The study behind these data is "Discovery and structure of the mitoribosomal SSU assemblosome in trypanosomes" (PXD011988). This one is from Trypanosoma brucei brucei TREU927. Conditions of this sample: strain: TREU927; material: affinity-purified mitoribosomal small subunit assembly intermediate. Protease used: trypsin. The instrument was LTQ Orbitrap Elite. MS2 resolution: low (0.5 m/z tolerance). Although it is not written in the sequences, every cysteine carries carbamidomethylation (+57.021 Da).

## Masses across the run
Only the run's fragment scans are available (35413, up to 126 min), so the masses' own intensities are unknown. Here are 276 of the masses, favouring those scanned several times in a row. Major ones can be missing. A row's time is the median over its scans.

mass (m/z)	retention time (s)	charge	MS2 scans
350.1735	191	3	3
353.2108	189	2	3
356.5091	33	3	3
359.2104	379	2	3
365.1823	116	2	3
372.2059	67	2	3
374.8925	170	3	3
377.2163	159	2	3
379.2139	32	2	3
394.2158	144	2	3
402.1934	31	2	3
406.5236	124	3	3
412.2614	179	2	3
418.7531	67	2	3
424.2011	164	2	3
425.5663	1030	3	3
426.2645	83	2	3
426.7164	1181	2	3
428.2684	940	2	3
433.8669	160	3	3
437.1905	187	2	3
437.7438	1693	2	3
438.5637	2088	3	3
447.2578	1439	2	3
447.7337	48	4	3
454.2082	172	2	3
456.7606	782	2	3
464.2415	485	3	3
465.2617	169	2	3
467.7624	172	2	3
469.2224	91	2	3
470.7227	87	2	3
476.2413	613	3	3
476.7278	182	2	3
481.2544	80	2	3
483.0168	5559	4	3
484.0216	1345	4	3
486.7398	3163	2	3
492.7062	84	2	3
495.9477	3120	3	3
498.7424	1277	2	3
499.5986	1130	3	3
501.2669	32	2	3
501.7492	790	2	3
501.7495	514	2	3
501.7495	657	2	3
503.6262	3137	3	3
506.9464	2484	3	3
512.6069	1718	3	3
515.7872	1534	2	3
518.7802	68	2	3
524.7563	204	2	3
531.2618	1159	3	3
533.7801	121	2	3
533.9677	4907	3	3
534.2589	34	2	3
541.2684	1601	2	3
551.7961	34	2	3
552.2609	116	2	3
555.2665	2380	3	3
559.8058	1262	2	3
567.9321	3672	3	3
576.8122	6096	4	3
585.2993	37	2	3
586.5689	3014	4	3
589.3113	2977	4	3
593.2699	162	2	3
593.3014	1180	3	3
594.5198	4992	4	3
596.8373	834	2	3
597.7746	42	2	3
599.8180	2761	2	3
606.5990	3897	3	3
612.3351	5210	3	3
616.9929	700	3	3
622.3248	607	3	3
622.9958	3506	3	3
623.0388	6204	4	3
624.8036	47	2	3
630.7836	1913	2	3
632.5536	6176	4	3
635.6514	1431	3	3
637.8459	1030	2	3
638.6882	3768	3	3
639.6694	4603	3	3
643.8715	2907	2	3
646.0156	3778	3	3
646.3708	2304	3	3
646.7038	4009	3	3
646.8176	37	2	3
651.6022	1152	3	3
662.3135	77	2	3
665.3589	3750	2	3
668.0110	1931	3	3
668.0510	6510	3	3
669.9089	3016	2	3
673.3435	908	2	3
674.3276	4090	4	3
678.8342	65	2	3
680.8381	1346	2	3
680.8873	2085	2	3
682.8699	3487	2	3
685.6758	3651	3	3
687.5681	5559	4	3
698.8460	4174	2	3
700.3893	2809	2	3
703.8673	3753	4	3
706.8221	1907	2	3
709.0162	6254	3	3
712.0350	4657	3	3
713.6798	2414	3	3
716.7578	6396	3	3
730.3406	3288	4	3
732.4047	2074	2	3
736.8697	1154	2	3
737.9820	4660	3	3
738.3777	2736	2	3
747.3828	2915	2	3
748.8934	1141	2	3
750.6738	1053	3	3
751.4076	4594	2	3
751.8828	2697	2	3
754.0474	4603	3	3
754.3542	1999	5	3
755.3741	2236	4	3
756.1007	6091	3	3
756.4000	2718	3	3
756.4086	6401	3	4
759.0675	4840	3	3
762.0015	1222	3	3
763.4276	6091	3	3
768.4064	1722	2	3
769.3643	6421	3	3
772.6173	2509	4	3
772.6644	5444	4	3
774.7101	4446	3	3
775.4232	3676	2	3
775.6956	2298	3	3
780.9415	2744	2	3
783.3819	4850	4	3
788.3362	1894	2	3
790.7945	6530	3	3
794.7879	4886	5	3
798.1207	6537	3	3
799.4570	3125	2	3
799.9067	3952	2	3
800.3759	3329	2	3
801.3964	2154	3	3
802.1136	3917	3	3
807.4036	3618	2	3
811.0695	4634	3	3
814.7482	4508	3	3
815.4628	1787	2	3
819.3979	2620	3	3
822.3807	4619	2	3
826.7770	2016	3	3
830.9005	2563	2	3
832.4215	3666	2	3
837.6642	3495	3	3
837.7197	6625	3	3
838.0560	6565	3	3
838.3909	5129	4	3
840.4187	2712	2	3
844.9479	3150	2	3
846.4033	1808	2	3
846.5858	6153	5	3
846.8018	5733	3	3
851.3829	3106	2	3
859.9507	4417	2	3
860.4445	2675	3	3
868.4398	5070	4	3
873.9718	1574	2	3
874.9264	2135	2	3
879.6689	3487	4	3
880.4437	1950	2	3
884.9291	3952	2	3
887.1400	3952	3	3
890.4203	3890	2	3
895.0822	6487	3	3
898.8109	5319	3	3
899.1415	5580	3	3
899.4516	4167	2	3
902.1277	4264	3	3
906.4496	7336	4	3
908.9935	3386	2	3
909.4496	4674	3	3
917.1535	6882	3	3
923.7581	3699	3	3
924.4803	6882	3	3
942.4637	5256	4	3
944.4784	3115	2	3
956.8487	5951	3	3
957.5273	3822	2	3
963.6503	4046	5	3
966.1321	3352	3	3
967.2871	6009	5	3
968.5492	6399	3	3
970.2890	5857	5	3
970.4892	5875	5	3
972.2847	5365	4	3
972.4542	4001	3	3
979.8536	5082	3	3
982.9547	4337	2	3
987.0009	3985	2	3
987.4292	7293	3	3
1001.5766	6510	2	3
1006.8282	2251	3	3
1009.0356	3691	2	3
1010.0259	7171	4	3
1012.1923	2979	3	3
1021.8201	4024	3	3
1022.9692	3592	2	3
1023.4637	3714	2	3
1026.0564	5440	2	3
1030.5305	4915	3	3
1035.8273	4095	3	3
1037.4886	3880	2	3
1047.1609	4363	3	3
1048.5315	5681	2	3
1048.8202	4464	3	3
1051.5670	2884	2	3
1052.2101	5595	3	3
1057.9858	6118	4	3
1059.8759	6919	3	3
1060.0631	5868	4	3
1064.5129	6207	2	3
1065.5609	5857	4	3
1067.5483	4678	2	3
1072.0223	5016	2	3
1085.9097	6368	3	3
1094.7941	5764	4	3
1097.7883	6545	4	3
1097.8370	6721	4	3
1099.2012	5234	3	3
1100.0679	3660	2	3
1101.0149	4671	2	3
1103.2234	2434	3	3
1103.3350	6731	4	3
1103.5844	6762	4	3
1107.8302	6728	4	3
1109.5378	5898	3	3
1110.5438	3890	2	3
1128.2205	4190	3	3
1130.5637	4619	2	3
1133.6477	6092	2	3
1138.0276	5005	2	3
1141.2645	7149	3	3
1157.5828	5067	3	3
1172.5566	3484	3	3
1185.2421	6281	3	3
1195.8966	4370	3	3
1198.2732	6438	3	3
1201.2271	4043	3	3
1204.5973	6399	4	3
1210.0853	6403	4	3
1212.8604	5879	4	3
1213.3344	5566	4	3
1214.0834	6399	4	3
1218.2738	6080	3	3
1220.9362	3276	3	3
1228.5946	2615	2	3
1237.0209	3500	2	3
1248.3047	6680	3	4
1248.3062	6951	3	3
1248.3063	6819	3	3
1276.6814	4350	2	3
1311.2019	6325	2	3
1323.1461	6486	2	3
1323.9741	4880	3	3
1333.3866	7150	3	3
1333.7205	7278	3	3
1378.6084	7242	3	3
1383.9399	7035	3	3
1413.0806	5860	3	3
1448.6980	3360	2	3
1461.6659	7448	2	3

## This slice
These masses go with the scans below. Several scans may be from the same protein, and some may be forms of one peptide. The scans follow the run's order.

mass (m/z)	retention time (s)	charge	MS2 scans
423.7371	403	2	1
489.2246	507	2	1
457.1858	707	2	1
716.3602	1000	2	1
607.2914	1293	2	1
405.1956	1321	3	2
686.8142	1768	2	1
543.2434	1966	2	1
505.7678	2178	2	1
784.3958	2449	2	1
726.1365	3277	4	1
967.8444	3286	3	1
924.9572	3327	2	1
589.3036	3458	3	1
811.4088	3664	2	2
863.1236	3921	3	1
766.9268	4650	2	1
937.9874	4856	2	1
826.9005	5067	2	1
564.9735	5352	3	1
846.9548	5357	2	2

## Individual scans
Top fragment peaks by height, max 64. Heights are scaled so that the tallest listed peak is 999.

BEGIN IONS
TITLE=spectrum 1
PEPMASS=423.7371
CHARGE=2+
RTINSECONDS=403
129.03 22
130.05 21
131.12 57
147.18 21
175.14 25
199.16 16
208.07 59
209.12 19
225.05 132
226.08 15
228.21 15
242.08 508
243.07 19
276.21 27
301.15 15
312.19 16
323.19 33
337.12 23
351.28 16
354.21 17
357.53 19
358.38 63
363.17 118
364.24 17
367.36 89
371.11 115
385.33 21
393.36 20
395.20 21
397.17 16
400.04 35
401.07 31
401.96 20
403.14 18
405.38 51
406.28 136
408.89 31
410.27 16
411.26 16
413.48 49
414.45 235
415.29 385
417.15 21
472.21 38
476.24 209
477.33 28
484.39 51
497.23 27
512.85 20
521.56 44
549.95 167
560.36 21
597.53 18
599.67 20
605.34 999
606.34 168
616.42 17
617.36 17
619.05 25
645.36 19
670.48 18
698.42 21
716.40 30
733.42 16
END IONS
Candidate: LQELSTR, confident
Annotated peaks:
  175.14 y1
  225.05 b2-NH3
  242.08 b2
  276.21 y2
  363.17 y3
  364.24 y3 M+1
  367.36 y6++
  371.11 b3
  414.45 parent-H2O++
  476.24 y4
  477.33 y4 M+1
  484.39 b4
  605.34 y5
  606.34 y5 M+1
  716.40 y6-NH3

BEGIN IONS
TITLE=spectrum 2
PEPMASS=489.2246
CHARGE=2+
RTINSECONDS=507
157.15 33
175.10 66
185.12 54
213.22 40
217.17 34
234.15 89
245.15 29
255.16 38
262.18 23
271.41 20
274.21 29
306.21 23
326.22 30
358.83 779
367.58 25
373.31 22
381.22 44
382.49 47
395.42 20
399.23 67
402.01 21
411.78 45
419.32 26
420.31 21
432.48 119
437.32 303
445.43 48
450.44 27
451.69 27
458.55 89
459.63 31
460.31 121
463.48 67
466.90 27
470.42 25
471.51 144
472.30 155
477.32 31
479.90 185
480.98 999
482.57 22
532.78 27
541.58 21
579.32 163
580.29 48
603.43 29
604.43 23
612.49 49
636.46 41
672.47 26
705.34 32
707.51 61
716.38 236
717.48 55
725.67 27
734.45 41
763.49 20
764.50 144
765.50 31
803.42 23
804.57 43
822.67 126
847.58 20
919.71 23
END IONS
Candidate: NFHCIMR, confident
Annotated peaks:
  157.15 y1-H2O
  175.10 y1
  234.15 a2
  245.15 b2-NH3
  262.18 b2
  306.21 y2
  358.83 y5++
  381.22 b3-H2O
  399.23 b3
  419.32 y3
  432.48 y6++
  579.32 y4
  580.29 y4 M+1
  672.47 b5
  716.38 y5
  717.48 y5 M+1
  803.42 b6

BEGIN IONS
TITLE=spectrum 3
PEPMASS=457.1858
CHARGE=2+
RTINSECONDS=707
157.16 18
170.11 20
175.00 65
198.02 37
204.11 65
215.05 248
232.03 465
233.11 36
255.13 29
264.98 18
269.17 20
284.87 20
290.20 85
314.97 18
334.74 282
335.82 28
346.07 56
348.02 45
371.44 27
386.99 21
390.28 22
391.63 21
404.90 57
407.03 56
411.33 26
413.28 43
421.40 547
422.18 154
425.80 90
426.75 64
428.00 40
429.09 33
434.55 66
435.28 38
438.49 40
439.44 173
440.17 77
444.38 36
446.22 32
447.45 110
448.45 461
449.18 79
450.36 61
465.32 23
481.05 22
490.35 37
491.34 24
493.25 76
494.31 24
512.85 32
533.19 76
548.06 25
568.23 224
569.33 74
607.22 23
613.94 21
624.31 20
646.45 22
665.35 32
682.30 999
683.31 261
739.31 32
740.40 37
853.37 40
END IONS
Candidate: ACNFMDR, confident
Annotated peaks:
  157.16 y1-H2O
  175.00 y1
  204.11 a2
  215.05 b2-NH3
  232.03 b2
  290.20 y2
  346.07 b3
  421.40 y3
  448.45 parent-H2O++
  493.25 b4
  494.31 b4 M+1
  568.23 y4
  569.33 y4 M+1
  607.22 b5-NH3
  624.31 b5
  665.35 y5-NH3
  682.30 y5
  683.31 y5 M+1
  739.31 b6

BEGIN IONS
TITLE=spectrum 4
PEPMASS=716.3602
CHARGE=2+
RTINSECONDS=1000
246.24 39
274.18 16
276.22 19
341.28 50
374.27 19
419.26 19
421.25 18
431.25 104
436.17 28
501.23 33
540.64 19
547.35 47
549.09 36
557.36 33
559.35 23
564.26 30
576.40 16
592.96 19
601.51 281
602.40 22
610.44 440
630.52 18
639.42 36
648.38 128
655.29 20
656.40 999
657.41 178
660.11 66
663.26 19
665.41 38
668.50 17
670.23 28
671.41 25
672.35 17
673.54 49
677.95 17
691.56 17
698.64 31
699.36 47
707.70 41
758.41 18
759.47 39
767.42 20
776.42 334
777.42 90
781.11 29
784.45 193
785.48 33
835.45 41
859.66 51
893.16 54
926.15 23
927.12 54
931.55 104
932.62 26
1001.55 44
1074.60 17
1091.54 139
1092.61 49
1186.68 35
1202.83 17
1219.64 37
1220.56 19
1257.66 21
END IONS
Candidate: LVQCFQPQGQAR, confident
Annotated peaks:
  246.24 y2
  341.28 b3
  374.27 y3
  431.25 y4
  501.23 b4
  559.35 y5
  610.44 y10++
  639.42 y6-NH3
  648.38 b5
  656.40 y6
  657.41 y6 M+1
  660.11 y11++
  758.41 b6-H2O
  759.47 b6-NH3
  767.42 y7-NH3
  776.42 b6
  777.42 b6 M+1
  784.45 y7
  785.48 y7 M+1
  931.55 y8
  932.62 y8 M+1
  1001.55 b8
  1091.54 y9
  1092.61 y9 M+1
  1186.68 b10
  1219.64 y10
  1220.56 y10 M+1
  1257.66 b11

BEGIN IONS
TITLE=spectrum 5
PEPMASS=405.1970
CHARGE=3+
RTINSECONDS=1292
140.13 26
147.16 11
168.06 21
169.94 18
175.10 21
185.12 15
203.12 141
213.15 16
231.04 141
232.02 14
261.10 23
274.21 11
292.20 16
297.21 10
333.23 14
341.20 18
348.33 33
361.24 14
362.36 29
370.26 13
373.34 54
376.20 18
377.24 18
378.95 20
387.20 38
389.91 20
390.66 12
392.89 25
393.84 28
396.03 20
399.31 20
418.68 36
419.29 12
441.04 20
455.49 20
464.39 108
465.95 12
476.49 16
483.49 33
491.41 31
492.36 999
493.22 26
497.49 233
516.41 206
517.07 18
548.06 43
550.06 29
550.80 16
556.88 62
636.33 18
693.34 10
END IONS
Candidate: TEFSLDDMKK, confident
Annotated peaks:
  203.12 a2
  231.04 b2
  261.10 y4++
  399.31 parent-H2O+++
  418.68 y7++
  492.36 y8++
  556.88 y9++

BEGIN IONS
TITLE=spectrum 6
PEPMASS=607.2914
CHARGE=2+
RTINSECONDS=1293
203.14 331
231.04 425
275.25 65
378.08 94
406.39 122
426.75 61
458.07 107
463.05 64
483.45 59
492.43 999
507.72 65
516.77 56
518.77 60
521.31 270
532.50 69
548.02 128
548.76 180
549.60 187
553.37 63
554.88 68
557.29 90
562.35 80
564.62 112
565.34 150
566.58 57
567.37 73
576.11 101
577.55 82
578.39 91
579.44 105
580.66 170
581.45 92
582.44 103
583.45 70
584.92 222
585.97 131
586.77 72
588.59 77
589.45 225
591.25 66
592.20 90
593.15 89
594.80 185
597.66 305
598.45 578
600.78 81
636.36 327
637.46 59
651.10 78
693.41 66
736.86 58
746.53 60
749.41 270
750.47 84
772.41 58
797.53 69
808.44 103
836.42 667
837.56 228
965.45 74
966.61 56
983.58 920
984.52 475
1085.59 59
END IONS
Candidate: TEFSLDDMKK, confident
Annotated peaks:
  203.14 a2
  231.04 b2
  275.25 y2
  378.08 b3
  406.39 y3
  492.43 y8++
  521.31 y4
  578.39 b5
  598.45 parent-H2O++
  636.36 y5
  637.46 y5 M+1
  693.41 b6
  749.41 y6
  750.47 y6 M+1
  808.44 b7
  836.42 y7
  837.56 y7 M+1
  965.45 y8-H2O
  966.61 y8-H2O M+1
  983.58 y8
  984.52 y8 M+1

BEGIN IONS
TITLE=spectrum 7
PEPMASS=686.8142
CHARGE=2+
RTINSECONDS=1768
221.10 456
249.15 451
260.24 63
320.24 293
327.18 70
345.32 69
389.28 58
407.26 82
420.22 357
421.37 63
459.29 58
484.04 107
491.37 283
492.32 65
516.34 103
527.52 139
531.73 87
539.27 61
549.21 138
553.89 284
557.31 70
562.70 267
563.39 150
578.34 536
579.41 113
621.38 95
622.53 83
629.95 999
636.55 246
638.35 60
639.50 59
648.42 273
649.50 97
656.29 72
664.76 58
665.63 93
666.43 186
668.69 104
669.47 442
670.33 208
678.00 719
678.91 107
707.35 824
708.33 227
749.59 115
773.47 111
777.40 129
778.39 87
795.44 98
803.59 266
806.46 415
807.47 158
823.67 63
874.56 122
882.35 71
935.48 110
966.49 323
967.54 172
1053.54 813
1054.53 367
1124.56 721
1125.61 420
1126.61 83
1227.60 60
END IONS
Candidate: TFASCVESACLK, confident
Annotated peaks:
  221.10 a2
  249.15 b2
  260.24 y2
  320.24 b3
  345.32 y6-H2O++
  389.28 b4-H2O
  407.26 b4
  420.22 y3
  421.37 y3 M+1
  484.04 y8++
  491.37 y4
  492.32 y4 M+1
  527.52 y9++
  539.27 a5
  549.21 b5-H2O
  578.34 y5
  579.41 y5 M+1
  636.55 y11++
  638.35 a6
  648.42 b6-H2O
  649.50 b6-H2O M+1
  666.43 b6
  678.00 parent-H2O++
  707.35 y6
  708.33 y6 M+1
  777.40 b7-H2O
  795.44 b7
  806.46 y7
  807.47 y7 M+1
  882.35 b8
  935.48 b9-H2O
  966.49 y8
  967.54 y8 M+1
  1053.54 y9
  1054.53 y9 M+1
  1124.56 y10
  1125.61 y10 M+1

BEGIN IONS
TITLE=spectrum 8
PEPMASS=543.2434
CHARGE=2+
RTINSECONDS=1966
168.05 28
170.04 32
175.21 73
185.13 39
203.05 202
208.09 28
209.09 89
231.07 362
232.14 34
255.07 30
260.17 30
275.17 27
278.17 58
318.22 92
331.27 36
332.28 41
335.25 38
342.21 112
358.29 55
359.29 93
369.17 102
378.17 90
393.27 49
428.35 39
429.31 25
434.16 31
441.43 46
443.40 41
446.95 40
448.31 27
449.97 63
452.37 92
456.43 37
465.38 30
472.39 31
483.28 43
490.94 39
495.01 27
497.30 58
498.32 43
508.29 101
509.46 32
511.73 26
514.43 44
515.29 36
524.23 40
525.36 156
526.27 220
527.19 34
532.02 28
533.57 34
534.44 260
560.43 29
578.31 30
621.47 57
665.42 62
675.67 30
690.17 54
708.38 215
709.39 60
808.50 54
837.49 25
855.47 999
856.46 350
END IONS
Compared with scan 6, this peptide measures about 128.10 Da lighter. Shared peaks include scan 6's b2, b3, b5 and b7. Shifted by that mass: scan 6's y3 to 278.17 (y2 here), y4 to 393.27 (y3 here), y5 to 508.29 (y4 here), y7 to 708.38 (y6 here), y8 to 855.47 (y7 here).
Candidate: TEFSLDDMK, confident
Annotated peaks:
  203.05 a2
  231.07 b2
  260.17 y2-H2O
  278.17 y2
  378.17 b3
  393.27 y3
  465.38 b4
  508.29 y4
  509.46 y4 M+1
  534.44 parent-H2O++
  578.31 b5
  708.38 y6
  709.39 y6 M+1
  808.50 b7
  837.49 y7-H2O
  855.47 y7
  856.46 y7 M+1

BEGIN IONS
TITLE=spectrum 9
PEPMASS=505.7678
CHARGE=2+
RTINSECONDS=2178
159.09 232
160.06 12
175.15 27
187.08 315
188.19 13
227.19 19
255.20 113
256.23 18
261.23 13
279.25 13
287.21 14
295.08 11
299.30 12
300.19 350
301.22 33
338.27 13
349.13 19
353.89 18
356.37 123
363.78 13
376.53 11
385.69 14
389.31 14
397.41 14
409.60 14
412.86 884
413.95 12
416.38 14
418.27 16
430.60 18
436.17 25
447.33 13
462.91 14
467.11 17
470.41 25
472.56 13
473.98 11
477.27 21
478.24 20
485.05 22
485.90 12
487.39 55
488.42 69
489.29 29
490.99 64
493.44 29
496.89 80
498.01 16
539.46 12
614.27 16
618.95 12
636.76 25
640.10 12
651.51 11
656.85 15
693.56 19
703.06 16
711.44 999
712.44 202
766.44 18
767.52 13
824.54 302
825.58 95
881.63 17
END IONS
Candidate: SVLPYFER, fairly confident
Annotated peaks:
  159.09 a2
  175.15 y1
  187.08 b2
  300.19 b3
  356.37 y5++
  412.86 y6++
  496.89 parent-H2O++
  711.44 y5
  712.44 y5 M+1
  824.54 y6
  825.58 y6 M+1

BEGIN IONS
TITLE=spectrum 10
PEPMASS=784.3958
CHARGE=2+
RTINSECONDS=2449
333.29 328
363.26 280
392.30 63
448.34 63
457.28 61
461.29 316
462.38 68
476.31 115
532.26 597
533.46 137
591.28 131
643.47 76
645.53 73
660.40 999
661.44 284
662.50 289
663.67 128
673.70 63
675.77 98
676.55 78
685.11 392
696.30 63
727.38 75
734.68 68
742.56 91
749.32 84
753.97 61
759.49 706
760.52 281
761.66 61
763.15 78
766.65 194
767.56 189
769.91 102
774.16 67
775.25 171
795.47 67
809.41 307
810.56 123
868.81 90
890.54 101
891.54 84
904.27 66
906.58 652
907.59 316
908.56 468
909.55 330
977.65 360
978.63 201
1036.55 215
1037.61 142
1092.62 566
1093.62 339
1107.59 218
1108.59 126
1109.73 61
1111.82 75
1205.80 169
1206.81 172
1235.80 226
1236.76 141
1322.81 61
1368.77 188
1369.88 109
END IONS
Candidate: AQYIDAFVQAQSAR, confident
Annotated peaks:
  333.29 y3
  363.26 b3
  448.34 a4
  461.29 y4
  462.38 y4 M+1
  476.31 b4
  532.26 y5
  533.46 y5 M+1
  591.28 b5
  643.47 y6-NH3
  645.53 b6-NH3
  660.40 y6
  661.44 y6 M+1
  662.50 b6
  663.67 b6 M+1
  685.11 y12++
  742.56 y7-NH3
  759.49 y7
  760.52 y7 M+1
  809.41 b7
  810.56 b7 M+1
  890.54 b8-H2O
  906.58 y8
  907.59 y8 M+1
  908.56 b8
  909.55 b8 M+1
  977.65 y9
  978.63 y9 M+1
  1036.55 b9
  1037.61 b9 M+1
  1092.62 y10
  1093.62 y10 M+1
  1107.59 b10
  1108.59 b10 M+1
  1205.80 y11
  1235.80 b11
  1236.76 b11 M+1
  1322.81 b12
  1368.77 y12
  1369.88 y12 M+1

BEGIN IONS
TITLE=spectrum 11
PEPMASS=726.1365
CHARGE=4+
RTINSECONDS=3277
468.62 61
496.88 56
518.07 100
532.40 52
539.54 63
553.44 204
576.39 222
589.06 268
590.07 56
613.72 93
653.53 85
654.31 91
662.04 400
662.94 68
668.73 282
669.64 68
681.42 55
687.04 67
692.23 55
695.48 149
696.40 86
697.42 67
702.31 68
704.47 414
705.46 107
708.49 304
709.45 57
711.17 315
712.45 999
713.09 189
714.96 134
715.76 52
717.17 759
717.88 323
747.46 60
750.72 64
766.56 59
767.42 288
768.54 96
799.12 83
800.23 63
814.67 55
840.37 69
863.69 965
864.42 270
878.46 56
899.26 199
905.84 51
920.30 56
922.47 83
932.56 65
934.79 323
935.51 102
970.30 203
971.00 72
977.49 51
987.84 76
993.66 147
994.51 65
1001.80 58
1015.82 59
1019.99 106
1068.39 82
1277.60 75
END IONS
Candidate: ASREPLLPVAAAPVFSVLHPSDDTNAAR, fairly confident
Annotated peaks:
  518.07 b10++
  532.40 y5
  553.44 b11++
  589.06 b12++
  654.31 b6
  687.04 b14++
  712.45 y21+++
  767.42 b7
  768.54 b7 M+1
  863.69 y16++
  864.42 b8
  899.26 y17++
  934.79 y18++
  935.51 a9
  970.30 y19++ or b19-NH3++
  1019.99 y20++
  1068.39 y21++
  1277.60 y12-H2O

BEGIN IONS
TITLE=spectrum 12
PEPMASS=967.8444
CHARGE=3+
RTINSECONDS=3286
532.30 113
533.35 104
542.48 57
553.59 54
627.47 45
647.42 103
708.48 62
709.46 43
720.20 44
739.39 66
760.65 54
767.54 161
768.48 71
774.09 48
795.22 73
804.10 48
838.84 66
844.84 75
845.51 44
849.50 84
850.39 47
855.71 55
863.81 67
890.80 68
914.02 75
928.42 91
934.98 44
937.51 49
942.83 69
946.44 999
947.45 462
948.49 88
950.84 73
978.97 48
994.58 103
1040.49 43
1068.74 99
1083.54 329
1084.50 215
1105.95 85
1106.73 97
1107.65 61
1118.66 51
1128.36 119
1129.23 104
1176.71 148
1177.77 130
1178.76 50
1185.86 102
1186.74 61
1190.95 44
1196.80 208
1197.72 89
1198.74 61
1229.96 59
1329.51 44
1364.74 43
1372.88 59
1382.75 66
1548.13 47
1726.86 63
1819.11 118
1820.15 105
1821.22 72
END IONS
Same neutral mass as scan 11, at another charge and at about the same time. Shared peaks include scan 11's b7, b11++ and y5.
Candidate: ASREPLLPVAAAPVFSVLHPSDDTNAAR, fairly confident
Annotated peaks:
  532.30 y5
  542.48 y10++
  553.59 b11++
  647.42 y6
  760.65 b15++
  767.54 b7
  768.48 b7 M+1
  804.10 b16++
  849.50 y8
  850.39 y8 M+1
  928.42 y9-H2O
  946.44 y9
  947.45 y9 M+1
  1083.54 y10
  1084.50 y10 M+1
  1128.36 b22++
  1176.71 b12
  1177.77 b12 M+1
  1185.86 b23++
  1196.80 y11
  1197.72 y11 M+1
  1229.96 y24++
  1372.88 b14
  1382.75 y13
  1819.11 b18
  1820.15 b18 M+1

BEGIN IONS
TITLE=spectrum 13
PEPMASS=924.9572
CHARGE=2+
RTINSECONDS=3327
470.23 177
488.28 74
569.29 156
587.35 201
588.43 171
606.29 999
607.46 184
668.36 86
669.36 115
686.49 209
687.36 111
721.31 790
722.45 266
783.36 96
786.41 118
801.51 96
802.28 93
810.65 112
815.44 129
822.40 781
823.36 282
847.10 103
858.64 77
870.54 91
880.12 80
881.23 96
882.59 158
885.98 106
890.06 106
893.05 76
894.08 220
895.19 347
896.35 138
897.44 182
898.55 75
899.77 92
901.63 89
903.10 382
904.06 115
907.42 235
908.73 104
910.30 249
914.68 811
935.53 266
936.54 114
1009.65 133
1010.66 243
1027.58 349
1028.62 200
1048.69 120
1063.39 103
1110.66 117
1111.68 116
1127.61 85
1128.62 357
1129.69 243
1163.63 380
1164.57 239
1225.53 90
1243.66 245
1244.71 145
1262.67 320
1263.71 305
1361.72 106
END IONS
Candidate: EVQMVVDIITN[Deamidated]PTCTK, confident
Annotated peaks:
  470.23 b4-H2O
  488.28 b4
  569.29 b5-H2O
  587.35 b5
  606.29 y5
  607.46 y5 M+1
  668.36 b6-H2O
  669.36 b6-NH3
  686.49 b6
  687.36 b6 M+1
  721.31 y6
  722.45 y6 M+1
  783.36 b7-H2O
  801.51 b7
  822.40 y7
  823.36 y7 M+1
  897.44 b8-NH3
  898.55 b8-NH3 M+1
  914.68 b8
  935.53 y8
  936.54 y8 M+1
  1009.65 b9-H2O
  1027.58 b9
  1028.62 b9 M+1
  1048.69 y9
  1110.66 b10-H2O
  1128.62 b10
  1129.69 b10 M+1
  1163.63 y10
  1164.57 y10 M+1
  1243.66 b11
  1244.71 b11 M+1
  1262.67 y11
  1263.71 y11 M+1
  1361.72 y12

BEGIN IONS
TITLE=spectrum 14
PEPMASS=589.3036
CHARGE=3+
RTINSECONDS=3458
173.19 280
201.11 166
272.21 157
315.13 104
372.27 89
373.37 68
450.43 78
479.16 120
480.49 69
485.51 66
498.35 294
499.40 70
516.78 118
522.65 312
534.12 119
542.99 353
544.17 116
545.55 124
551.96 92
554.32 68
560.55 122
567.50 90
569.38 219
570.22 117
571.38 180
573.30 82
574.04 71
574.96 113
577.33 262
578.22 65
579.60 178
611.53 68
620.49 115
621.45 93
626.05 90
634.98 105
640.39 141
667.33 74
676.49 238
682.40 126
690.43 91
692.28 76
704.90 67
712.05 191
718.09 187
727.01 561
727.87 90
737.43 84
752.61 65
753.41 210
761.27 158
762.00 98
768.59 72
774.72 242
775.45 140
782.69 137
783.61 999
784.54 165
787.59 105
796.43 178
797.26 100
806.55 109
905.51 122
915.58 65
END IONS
Candidate: SLLTTIESSNPSPIIR + a calcium ion in place of two protons (+37.947 Da) (site open), fairly confident
Annotated peaks:
  173.19 a2
  201.11 b2
  498.35 y4
  499.40 y4 M+1
  542.99 b10++
  569.38 y10++
  626.05 y11++ or b12-H2O++
  634.98 b12++
  667.33 y12-H2O++
  676.49 y12++
  682.40 y6
  727.01 y13++
  783.61 y14++

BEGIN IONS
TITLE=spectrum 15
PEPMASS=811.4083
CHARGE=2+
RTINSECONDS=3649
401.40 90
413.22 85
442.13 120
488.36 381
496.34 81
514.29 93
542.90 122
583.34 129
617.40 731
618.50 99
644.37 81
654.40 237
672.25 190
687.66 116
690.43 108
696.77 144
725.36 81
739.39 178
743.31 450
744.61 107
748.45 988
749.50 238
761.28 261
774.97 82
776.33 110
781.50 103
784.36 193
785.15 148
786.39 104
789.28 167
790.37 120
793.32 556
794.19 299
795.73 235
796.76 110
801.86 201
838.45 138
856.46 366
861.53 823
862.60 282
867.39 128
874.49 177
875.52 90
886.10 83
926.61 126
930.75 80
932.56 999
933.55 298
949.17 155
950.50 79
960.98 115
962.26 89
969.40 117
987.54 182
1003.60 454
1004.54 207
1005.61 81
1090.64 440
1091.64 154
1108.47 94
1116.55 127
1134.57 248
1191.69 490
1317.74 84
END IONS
Candidate: ETAETSAALMESLLR, confident
Annotated peaks:
  401.40 y3
  413.22 b4-H2O
  488.36 y4
  514.29 b5-H2O
  617.40 y5
  618.50 y5 M+1
  672.25 b7-H2O
  690.43 b7
  743.31 b8-H2O
  748.45 y6
  749.50 y6 M+1
  761.28 b8
  856.46 b9-H2O
  861.53 y7
  862.60 y7 M+1
  874.49 b9
  875.52 b9 M+1
  932.56 y8
  933.55 y8 M+1
  987.54 b10-H2O
  1003.60 y9
  1004.54 y9 M+1
  1090.64 y10
  1091.64 y10 M+1
  1116.55 b11-H2O
  1134.57 b11
  1191.69 y11

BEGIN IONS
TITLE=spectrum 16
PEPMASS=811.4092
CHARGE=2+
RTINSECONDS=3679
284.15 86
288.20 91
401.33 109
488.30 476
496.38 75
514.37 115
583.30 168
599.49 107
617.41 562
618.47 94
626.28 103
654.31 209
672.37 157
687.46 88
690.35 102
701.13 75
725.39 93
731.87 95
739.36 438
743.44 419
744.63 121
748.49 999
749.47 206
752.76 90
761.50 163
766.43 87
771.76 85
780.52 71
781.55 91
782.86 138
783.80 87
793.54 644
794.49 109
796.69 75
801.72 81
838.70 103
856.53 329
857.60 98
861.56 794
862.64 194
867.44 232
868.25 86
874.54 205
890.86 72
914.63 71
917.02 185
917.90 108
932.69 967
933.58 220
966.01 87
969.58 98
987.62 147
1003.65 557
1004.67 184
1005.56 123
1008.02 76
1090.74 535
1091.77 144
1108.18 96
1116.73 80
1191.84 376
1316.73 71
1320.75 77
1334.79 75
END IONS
The same precursor as scan 15 and at about the same time. Recurring here: scan 15's y4, y5, y6, y7, y8, y9, y10 and y11.
Candidate: ETAETSAALMESLLR, confident
Annotated peaks:
  284.15 b3-H2O
  288.20 y2
  401.33 y3
  488.30 y4
  514.37 b5-H2O
  599.49 y5-H2O
  617.41 y5
  618.47 y5 M+1
  672.37 b7-H2O
  690.35 b7
  743.44 b8-H2O
  744.63 b8-H2O M+1
  748.49 y6
  749.47 y6 M+1
  761.50 b8
  856.53 b9-H2O
  857.60 b9-H2O M+1
  861.56 y7
  862.64 y7 M+1
  874.54 b9
  914.63 y8-H2O
  932.69 y8
  933.58 y8 M+1
  987.62 b10-H2O
  1003.65 y9
  1004.67 y9 M+1
  1090.74 y10
  1091.77 y10 M+1
  1191.84 y11
  1316.73 b13-H2O
  1320.75 y12
  1334.79 b13

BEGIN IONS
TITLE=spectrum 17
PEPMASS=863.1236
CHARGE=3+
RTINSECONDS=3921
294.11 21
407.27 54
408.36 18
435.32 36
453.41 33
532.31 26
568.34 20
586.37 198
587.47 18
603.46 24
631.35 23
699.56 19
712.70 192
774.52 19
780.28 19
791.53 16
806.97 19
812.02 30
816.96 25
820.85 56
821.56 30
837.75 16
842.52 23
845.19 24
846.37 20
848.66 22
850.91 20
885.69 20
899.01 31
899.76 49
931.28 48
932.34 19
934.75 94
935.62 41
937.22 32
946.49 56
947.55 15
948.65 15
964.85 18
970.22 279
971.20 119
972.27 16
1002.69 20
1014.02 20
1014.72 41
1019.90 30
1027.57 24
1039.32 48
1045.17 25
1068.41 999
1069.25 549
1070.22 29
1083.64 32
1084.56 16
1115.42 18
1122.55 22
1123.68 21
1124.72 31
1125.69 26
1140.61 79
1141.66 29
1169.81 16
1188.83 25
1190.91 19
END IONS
Against scan 12, this peptide measures about 314.16 Da lighter. Shared peaks include that scan's y9 and y10. Moved by the same mass, divided by the ion's charge: scan 12's b7 to 453.41 (b4 here), b15++ to 603.46 (b12++ here).
Candidate: EPLLPVAAAPVFSVLHPSDDTNAAR, fairly confident
Annotated peaks:
  435.32 b4-H2O
  453.41 b4
  603.46 b12++
  712.70 y21+++
  821.56 b16++
  899.01 y17++
  934.75 y18++
  946.49 y9
  947.55 y9 M+1
  970.22 y19++
  1068.41 y21++
  1083.64 y10
  1084.56 y10 M+1
  1124.72 y22++

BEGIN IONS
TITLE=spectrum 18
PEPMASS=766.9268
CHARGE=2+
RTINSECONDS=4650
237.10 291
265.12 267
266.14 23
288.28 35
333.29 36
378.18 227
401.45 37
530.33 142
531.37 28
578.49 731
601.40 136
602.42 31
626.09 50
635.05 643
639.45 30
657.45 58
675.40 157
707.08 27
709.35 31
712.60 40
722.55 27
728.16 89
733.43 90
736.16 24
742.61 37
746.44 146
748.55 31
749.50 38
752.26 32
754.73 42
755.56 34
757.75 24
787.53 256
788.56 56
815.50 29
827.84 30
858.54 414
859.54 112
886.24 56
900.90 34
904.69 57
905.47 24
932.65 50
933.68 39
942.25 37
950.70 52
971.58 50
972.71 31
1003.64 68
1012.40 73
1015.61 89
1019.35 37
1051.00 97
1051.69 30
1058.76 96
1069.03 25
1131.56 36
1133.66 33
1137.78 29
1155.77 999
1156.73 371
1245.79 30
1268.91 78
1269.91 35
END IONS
Candidate: TYLPSLAWAELLR, confident
Annotated peaks:
  237.10 a2
  265.12 b2
  288.28 y2
  378.18 b3
  401.45 y3
  530.33 y4
  531.37 y4 M+1
  578.49 y10++
  601.40 y5
  602.42 y5 M+1
  635.05 y11++
  657.45 b6-H2O
  675.40 b6
  746.44 b7
  787.53 y6
  788.56 y6 M+1
  858.54 y7
  859.54 y7 M+1
  932.65 b8
  971.58 y8
  972.71 y8 M+1
  1003.64 b9
  1058.76 y9
  1137.78 y10-H2O
  1155.77 y10
  1156.73 y10 M+1
  1245.79 b11
  1268.91 y11
  1269.91 y11 M+1

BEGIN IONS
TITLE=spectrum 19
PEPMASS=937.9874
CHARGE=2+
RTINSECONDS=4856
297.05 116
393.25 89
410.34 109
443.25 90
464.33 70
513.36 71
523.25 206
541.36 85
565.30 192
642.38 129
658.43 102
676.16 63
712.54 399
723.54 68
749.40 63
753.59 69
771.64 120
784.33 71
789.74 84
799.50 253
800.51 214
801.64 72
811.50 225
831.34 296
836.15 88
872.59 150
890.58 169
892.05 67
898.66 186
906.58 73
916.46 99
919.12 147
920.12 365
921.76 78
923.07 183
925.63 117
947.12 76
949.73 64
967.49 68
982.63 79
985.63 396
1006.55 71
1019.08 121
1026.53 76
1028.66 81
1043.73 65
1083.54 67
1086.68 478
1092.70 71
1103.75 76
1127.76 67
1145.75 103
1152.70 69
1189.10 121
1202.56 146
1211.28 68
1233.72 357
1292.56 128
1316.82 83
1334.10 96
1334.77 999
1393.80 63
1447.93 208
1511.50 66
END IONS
Candidate: EGQLITFTSSVFTAAFR, confident
Annotated peaks:
  393.25 y3
  410.34 b4-H2O
  464.33 y4
  513.36 a5
  523.25 b5-H2O
  541.36 b5
  565.30 y5
  642.38 b6
  712.54 y6
  771.64 b7-H2O
  811.50 y7
  836.15 y15-H2O++
  872.59 b8-H2O
  890.58 b8
  898.66 y8
  967.49 y9-H2O
  985.63 y9
  1086.68 y10
  1145.75 b11-H2O
  1233.72 y11
  1316.82 y12-H2O
  1334.77 y12
  1393.80 b13-H2O
  1447.93 y13

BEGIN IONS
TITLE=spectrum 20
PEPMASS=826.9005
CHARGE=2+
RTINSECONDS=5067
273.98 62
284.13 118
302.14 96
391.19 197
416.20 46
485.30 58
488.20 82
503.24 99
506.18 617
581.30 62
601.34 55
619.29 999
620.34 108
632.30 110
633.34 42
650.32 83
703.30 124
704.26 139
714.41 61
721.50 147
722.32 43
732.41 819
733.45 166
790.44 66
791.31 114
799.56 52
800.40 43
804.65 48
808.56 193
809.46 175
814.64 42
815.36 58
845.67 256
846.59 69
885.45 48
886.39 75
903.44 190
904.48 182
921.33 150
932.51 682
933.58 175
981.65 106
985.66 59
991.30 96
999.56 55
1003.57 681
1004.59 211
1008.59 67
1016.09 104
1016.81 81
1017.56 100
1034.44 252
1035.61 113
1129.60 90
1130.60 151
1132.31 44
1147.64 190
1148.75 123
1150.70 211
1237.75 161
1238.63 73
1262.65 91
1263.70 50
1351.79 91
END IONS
Candidate: DWNSFASLLLDSER, confident
Annotated peaks:
  273.98 a2
  284.13 b2-H2O
  302.14 b2
  391.19 y3
  416.20 b3
  485.30 b4-H2O
  488.20 y4-H2O
  503.24 b4
  506.18 y4
  601.34 y5-H2O
  619.29 y5
  620.34 y5 M+1
  632.30 b5-H2O
  650.32 b5
  703.30 b6-H2O
  704.26 b6-NH3
  714.41 y6-H2O
  721.50 b6
  722.32 b6 M+1
  732.41 y6
  733.45 y6 M+1
  790.44 b7-H2O
  791.31 b7-NH3
  808.56 b7
  845.67 y7
  846.59 y7 M+1
  903.44 b8-H2O
  921.33 b8
  932.51 y8
  933.58 y8 M+1
  985.66 y9-H2O
  1003.57 y9
  1004.59 y9 M+1
  1017.56 b9-NH3
  1034.44 b9
  1035.61 b9 M+1
  1129.60 b10-H2O
  1130.60 b10-NH3
  1147.64 b10
  1148.75 b10 M+1
  1150.70 y10
  1237.75 y11
  1238.63 y11 M+1
  1262.65 b11
  1263.70 b11 M+1
  1351.79 y12

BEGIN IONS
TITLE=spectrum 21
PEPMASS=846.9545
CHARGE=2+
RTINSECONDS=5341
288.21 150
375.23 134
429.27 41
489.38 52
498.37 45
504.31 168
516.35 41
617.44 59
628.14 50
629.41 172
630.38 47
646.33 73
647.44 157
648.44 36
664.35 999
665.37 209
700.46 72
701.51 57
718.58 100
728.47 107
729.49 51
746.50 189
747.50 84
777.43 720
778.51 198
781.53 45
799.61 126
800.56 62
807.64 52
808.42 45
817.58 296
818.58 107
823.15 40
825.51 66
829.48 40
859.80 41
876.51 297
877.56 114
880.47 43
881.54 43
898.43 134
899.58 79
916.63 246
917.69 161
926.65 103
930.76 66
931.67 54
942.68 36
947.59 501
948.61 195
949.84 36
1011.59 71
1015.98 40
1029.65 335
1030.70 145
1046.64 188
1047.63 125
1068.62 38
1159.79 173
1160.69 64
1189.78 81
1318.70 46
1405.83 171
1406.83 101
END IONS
Candidate: EAVSFLVAVLCESIR, confident
Annotated peaks:
  288.21 y2
  375.23 y3
  504.31 y4
  516.35 b5-H2O
  629.41 b6-H2O
  646.33 y5-H2O
  647.44 b6
  648.44 b6 M+1
  664.35 y5
  665.37 y5 M+1
  728.47 b7-H2O
  746.50 b7
  747.50 b7 M+1
  777.43 y6
  778.51 y6 M+1
  817.58 b8
  818.58 b8 M+1
  876.51 y7
  877.56 y7 M+1
  916.63 b9
  917.69 b9 M+1
  947.59 y8
  948.61 y8 M+1
  1011.59 b10-H2O
  1029.65 b10
  1030.70 b10 M+1
  1046.64 y9
  1047.63 y9 M+1
  1159.79 y10
  1160.69 y10 M+1
  1189.78 b11
  1318.70 b12
  1405.83 b13
  1406.83 b13 M+1

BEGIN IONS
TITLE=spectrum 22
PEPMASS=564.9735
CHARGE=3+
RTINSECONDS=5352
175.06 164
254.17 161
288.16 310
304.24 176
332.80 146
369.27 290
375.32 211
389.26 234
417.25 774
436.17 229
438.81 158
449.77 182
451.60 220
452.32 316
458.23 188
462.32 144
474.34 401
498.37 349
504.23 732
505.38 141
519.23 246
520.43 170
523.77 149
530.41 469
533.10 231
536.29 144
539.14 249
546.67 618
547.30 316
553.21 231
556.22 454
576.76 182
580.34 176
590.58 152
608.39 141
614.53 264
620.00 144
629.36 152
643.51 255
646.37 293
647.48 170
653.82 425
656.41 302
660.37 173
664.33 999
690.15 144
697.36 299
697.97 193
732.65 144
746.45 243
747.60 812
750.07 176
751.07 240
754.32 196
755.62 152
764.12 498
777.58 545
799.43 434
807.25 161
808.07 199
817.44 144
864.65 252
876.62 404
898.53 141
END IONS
Same neutral mass as scan 21, at another charge and at about the same time. Recurring here: scan 21's b7, b8, y2, y3, y4, y5, y6 and y7.
Candidate: EAVSFLVAVLCESIR, confident
Annotated peaks:
  175.06 y1
  288.16 y2
  332.80 y5++
  369.27 b4-H2O
  375.32 y3
  438.81 y7++
  474.34 y8++
  504.23 y4
  505.38 y4 M+1
  523.77 y9++
  580.34 y10++
  629.36 b6-H2O
  653.82 y11++
  664.33 y5
  697.36 y12++
  746.45 b7
  751.07 b14-H2O++
  777.58 y6
  817.44 b8
  876.62 y7

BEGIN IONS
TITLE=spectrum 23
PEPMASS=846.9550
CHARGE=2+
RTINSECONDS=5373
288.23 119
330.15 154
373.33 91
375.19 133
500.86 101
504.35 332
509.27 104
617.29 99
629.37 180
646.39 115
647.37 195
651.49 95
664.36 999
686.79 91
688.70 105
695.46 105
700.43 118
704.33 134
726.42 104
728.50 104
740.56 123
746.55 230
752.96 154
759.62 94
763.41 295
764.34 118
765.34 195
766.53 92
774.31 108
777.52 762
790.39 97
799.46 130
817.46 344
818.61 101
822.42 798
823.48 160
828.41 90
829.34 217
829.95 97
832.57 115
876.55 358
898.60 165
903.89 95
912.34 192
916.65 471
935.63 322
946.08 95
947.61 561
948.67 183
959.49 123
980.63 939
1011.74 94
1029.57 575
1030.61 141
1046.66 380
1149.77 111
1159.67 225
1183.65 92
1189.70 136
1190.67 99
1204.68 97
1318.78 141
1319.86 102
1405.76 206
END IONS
Same precursor as scan 21. Shared peaks include scan 21's y3, y4, y5, y6, y7, y8, y9 and y10.
Candidate: EAVSFLVAVLCESIR, confident
Annotated peaks:
  288.23 y2
  375.19 y3
  504.35 y4
  629.37 b6-H2O
  646.39 y5-H2O
  647.37 b6
  664.36 y5
  728.50 b7-H2O
  746.55 b7
  777.52 y6
  799.46 b8-H2O
  817.46 b8
  818.61 b8 M+1
  876.55 y7
  898.60 b9-H2O
  916.65 b9
  947.61 y8
  948.67 y8 M+1
  1011.74 b10-H2O
  1029.57 b10
  1030.61 b10 M+1
  1046.66 y9
  1159.67 y10
  1189.70 b11
  1190.67 b11 M+1
  1318.78 b12
  1319.86 b12 M+1
  1405.76 b13

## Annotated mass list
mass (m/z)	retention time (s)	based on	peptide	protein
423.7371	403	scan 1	LQELSTR	30M24.350
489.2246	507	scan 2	NFHCIMR	30M24.350
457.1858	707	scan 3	ACNFMDR	30M24.350
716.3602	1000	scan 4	LVQCFQPQGQAR	30M24.350
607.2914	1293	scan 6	TEFSLDDMKK	30M24.350
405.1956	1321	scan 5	TEFSLDDMKK	30M24.350
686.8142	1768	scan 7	TFASCVESACLK	30M24.350
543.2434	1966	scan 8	TEFSLDDMK	30M24.350
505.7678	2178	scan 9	SVLPYFER	30M24.350
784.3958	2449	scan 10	AQYIDAFVQAQSAR	30M24.350
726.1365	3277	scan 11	ASREPLLPVAAAPVFSVLHPSDDTNAAR	30M24.350
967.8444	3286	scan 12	ASREPLLPVAAAPVFSVLHPSDDTNAAR	30M24.350
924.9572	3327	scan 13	EVQMVVDIITN[Deamidated]PTCTK	30M24.350
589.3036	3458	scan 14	SLLTTIESSNPSPIIR, carrying a calcium ion in place of two protons (+37.947 Da) at an undetermined site	30M24.350
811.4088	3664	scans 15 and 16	ETAETSAALMESLLR	30M24.350
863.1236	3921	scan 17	EPLLPVAAAPVFSVLHPSDDTNAAR	30M24.350
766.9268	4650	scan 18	TYLPSLAWAELLR	30M24.350
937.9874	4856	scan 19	EGQLITFTSSVFTAAFR	30M24.350
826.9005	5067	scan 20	DWNSFASLLLDSER	30M24.350
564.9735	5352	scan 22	EAVSFLVAVLCESIR	30M24.350
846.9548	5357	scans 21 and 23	EAVSFLVAVLCESIR	30M24.350

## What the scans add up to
- Scans 1, 2, 3, 4, 5, 6, 7, 8, 9, 10, 11, 12, 13, 14, 15, 16, 17, 18, 19, 20, 21, 22 and 23: 18 peptides of Uncharacterized protein (30M24.350, Q586Q0). These scans cover residues 76-85, 113-126, 133-139, 142-157, 192-205, 260-271, 302-309, 321-335, 365-392, 407-431, 442-457, 496-510, 528-544 and 551-564 of its 656 residues.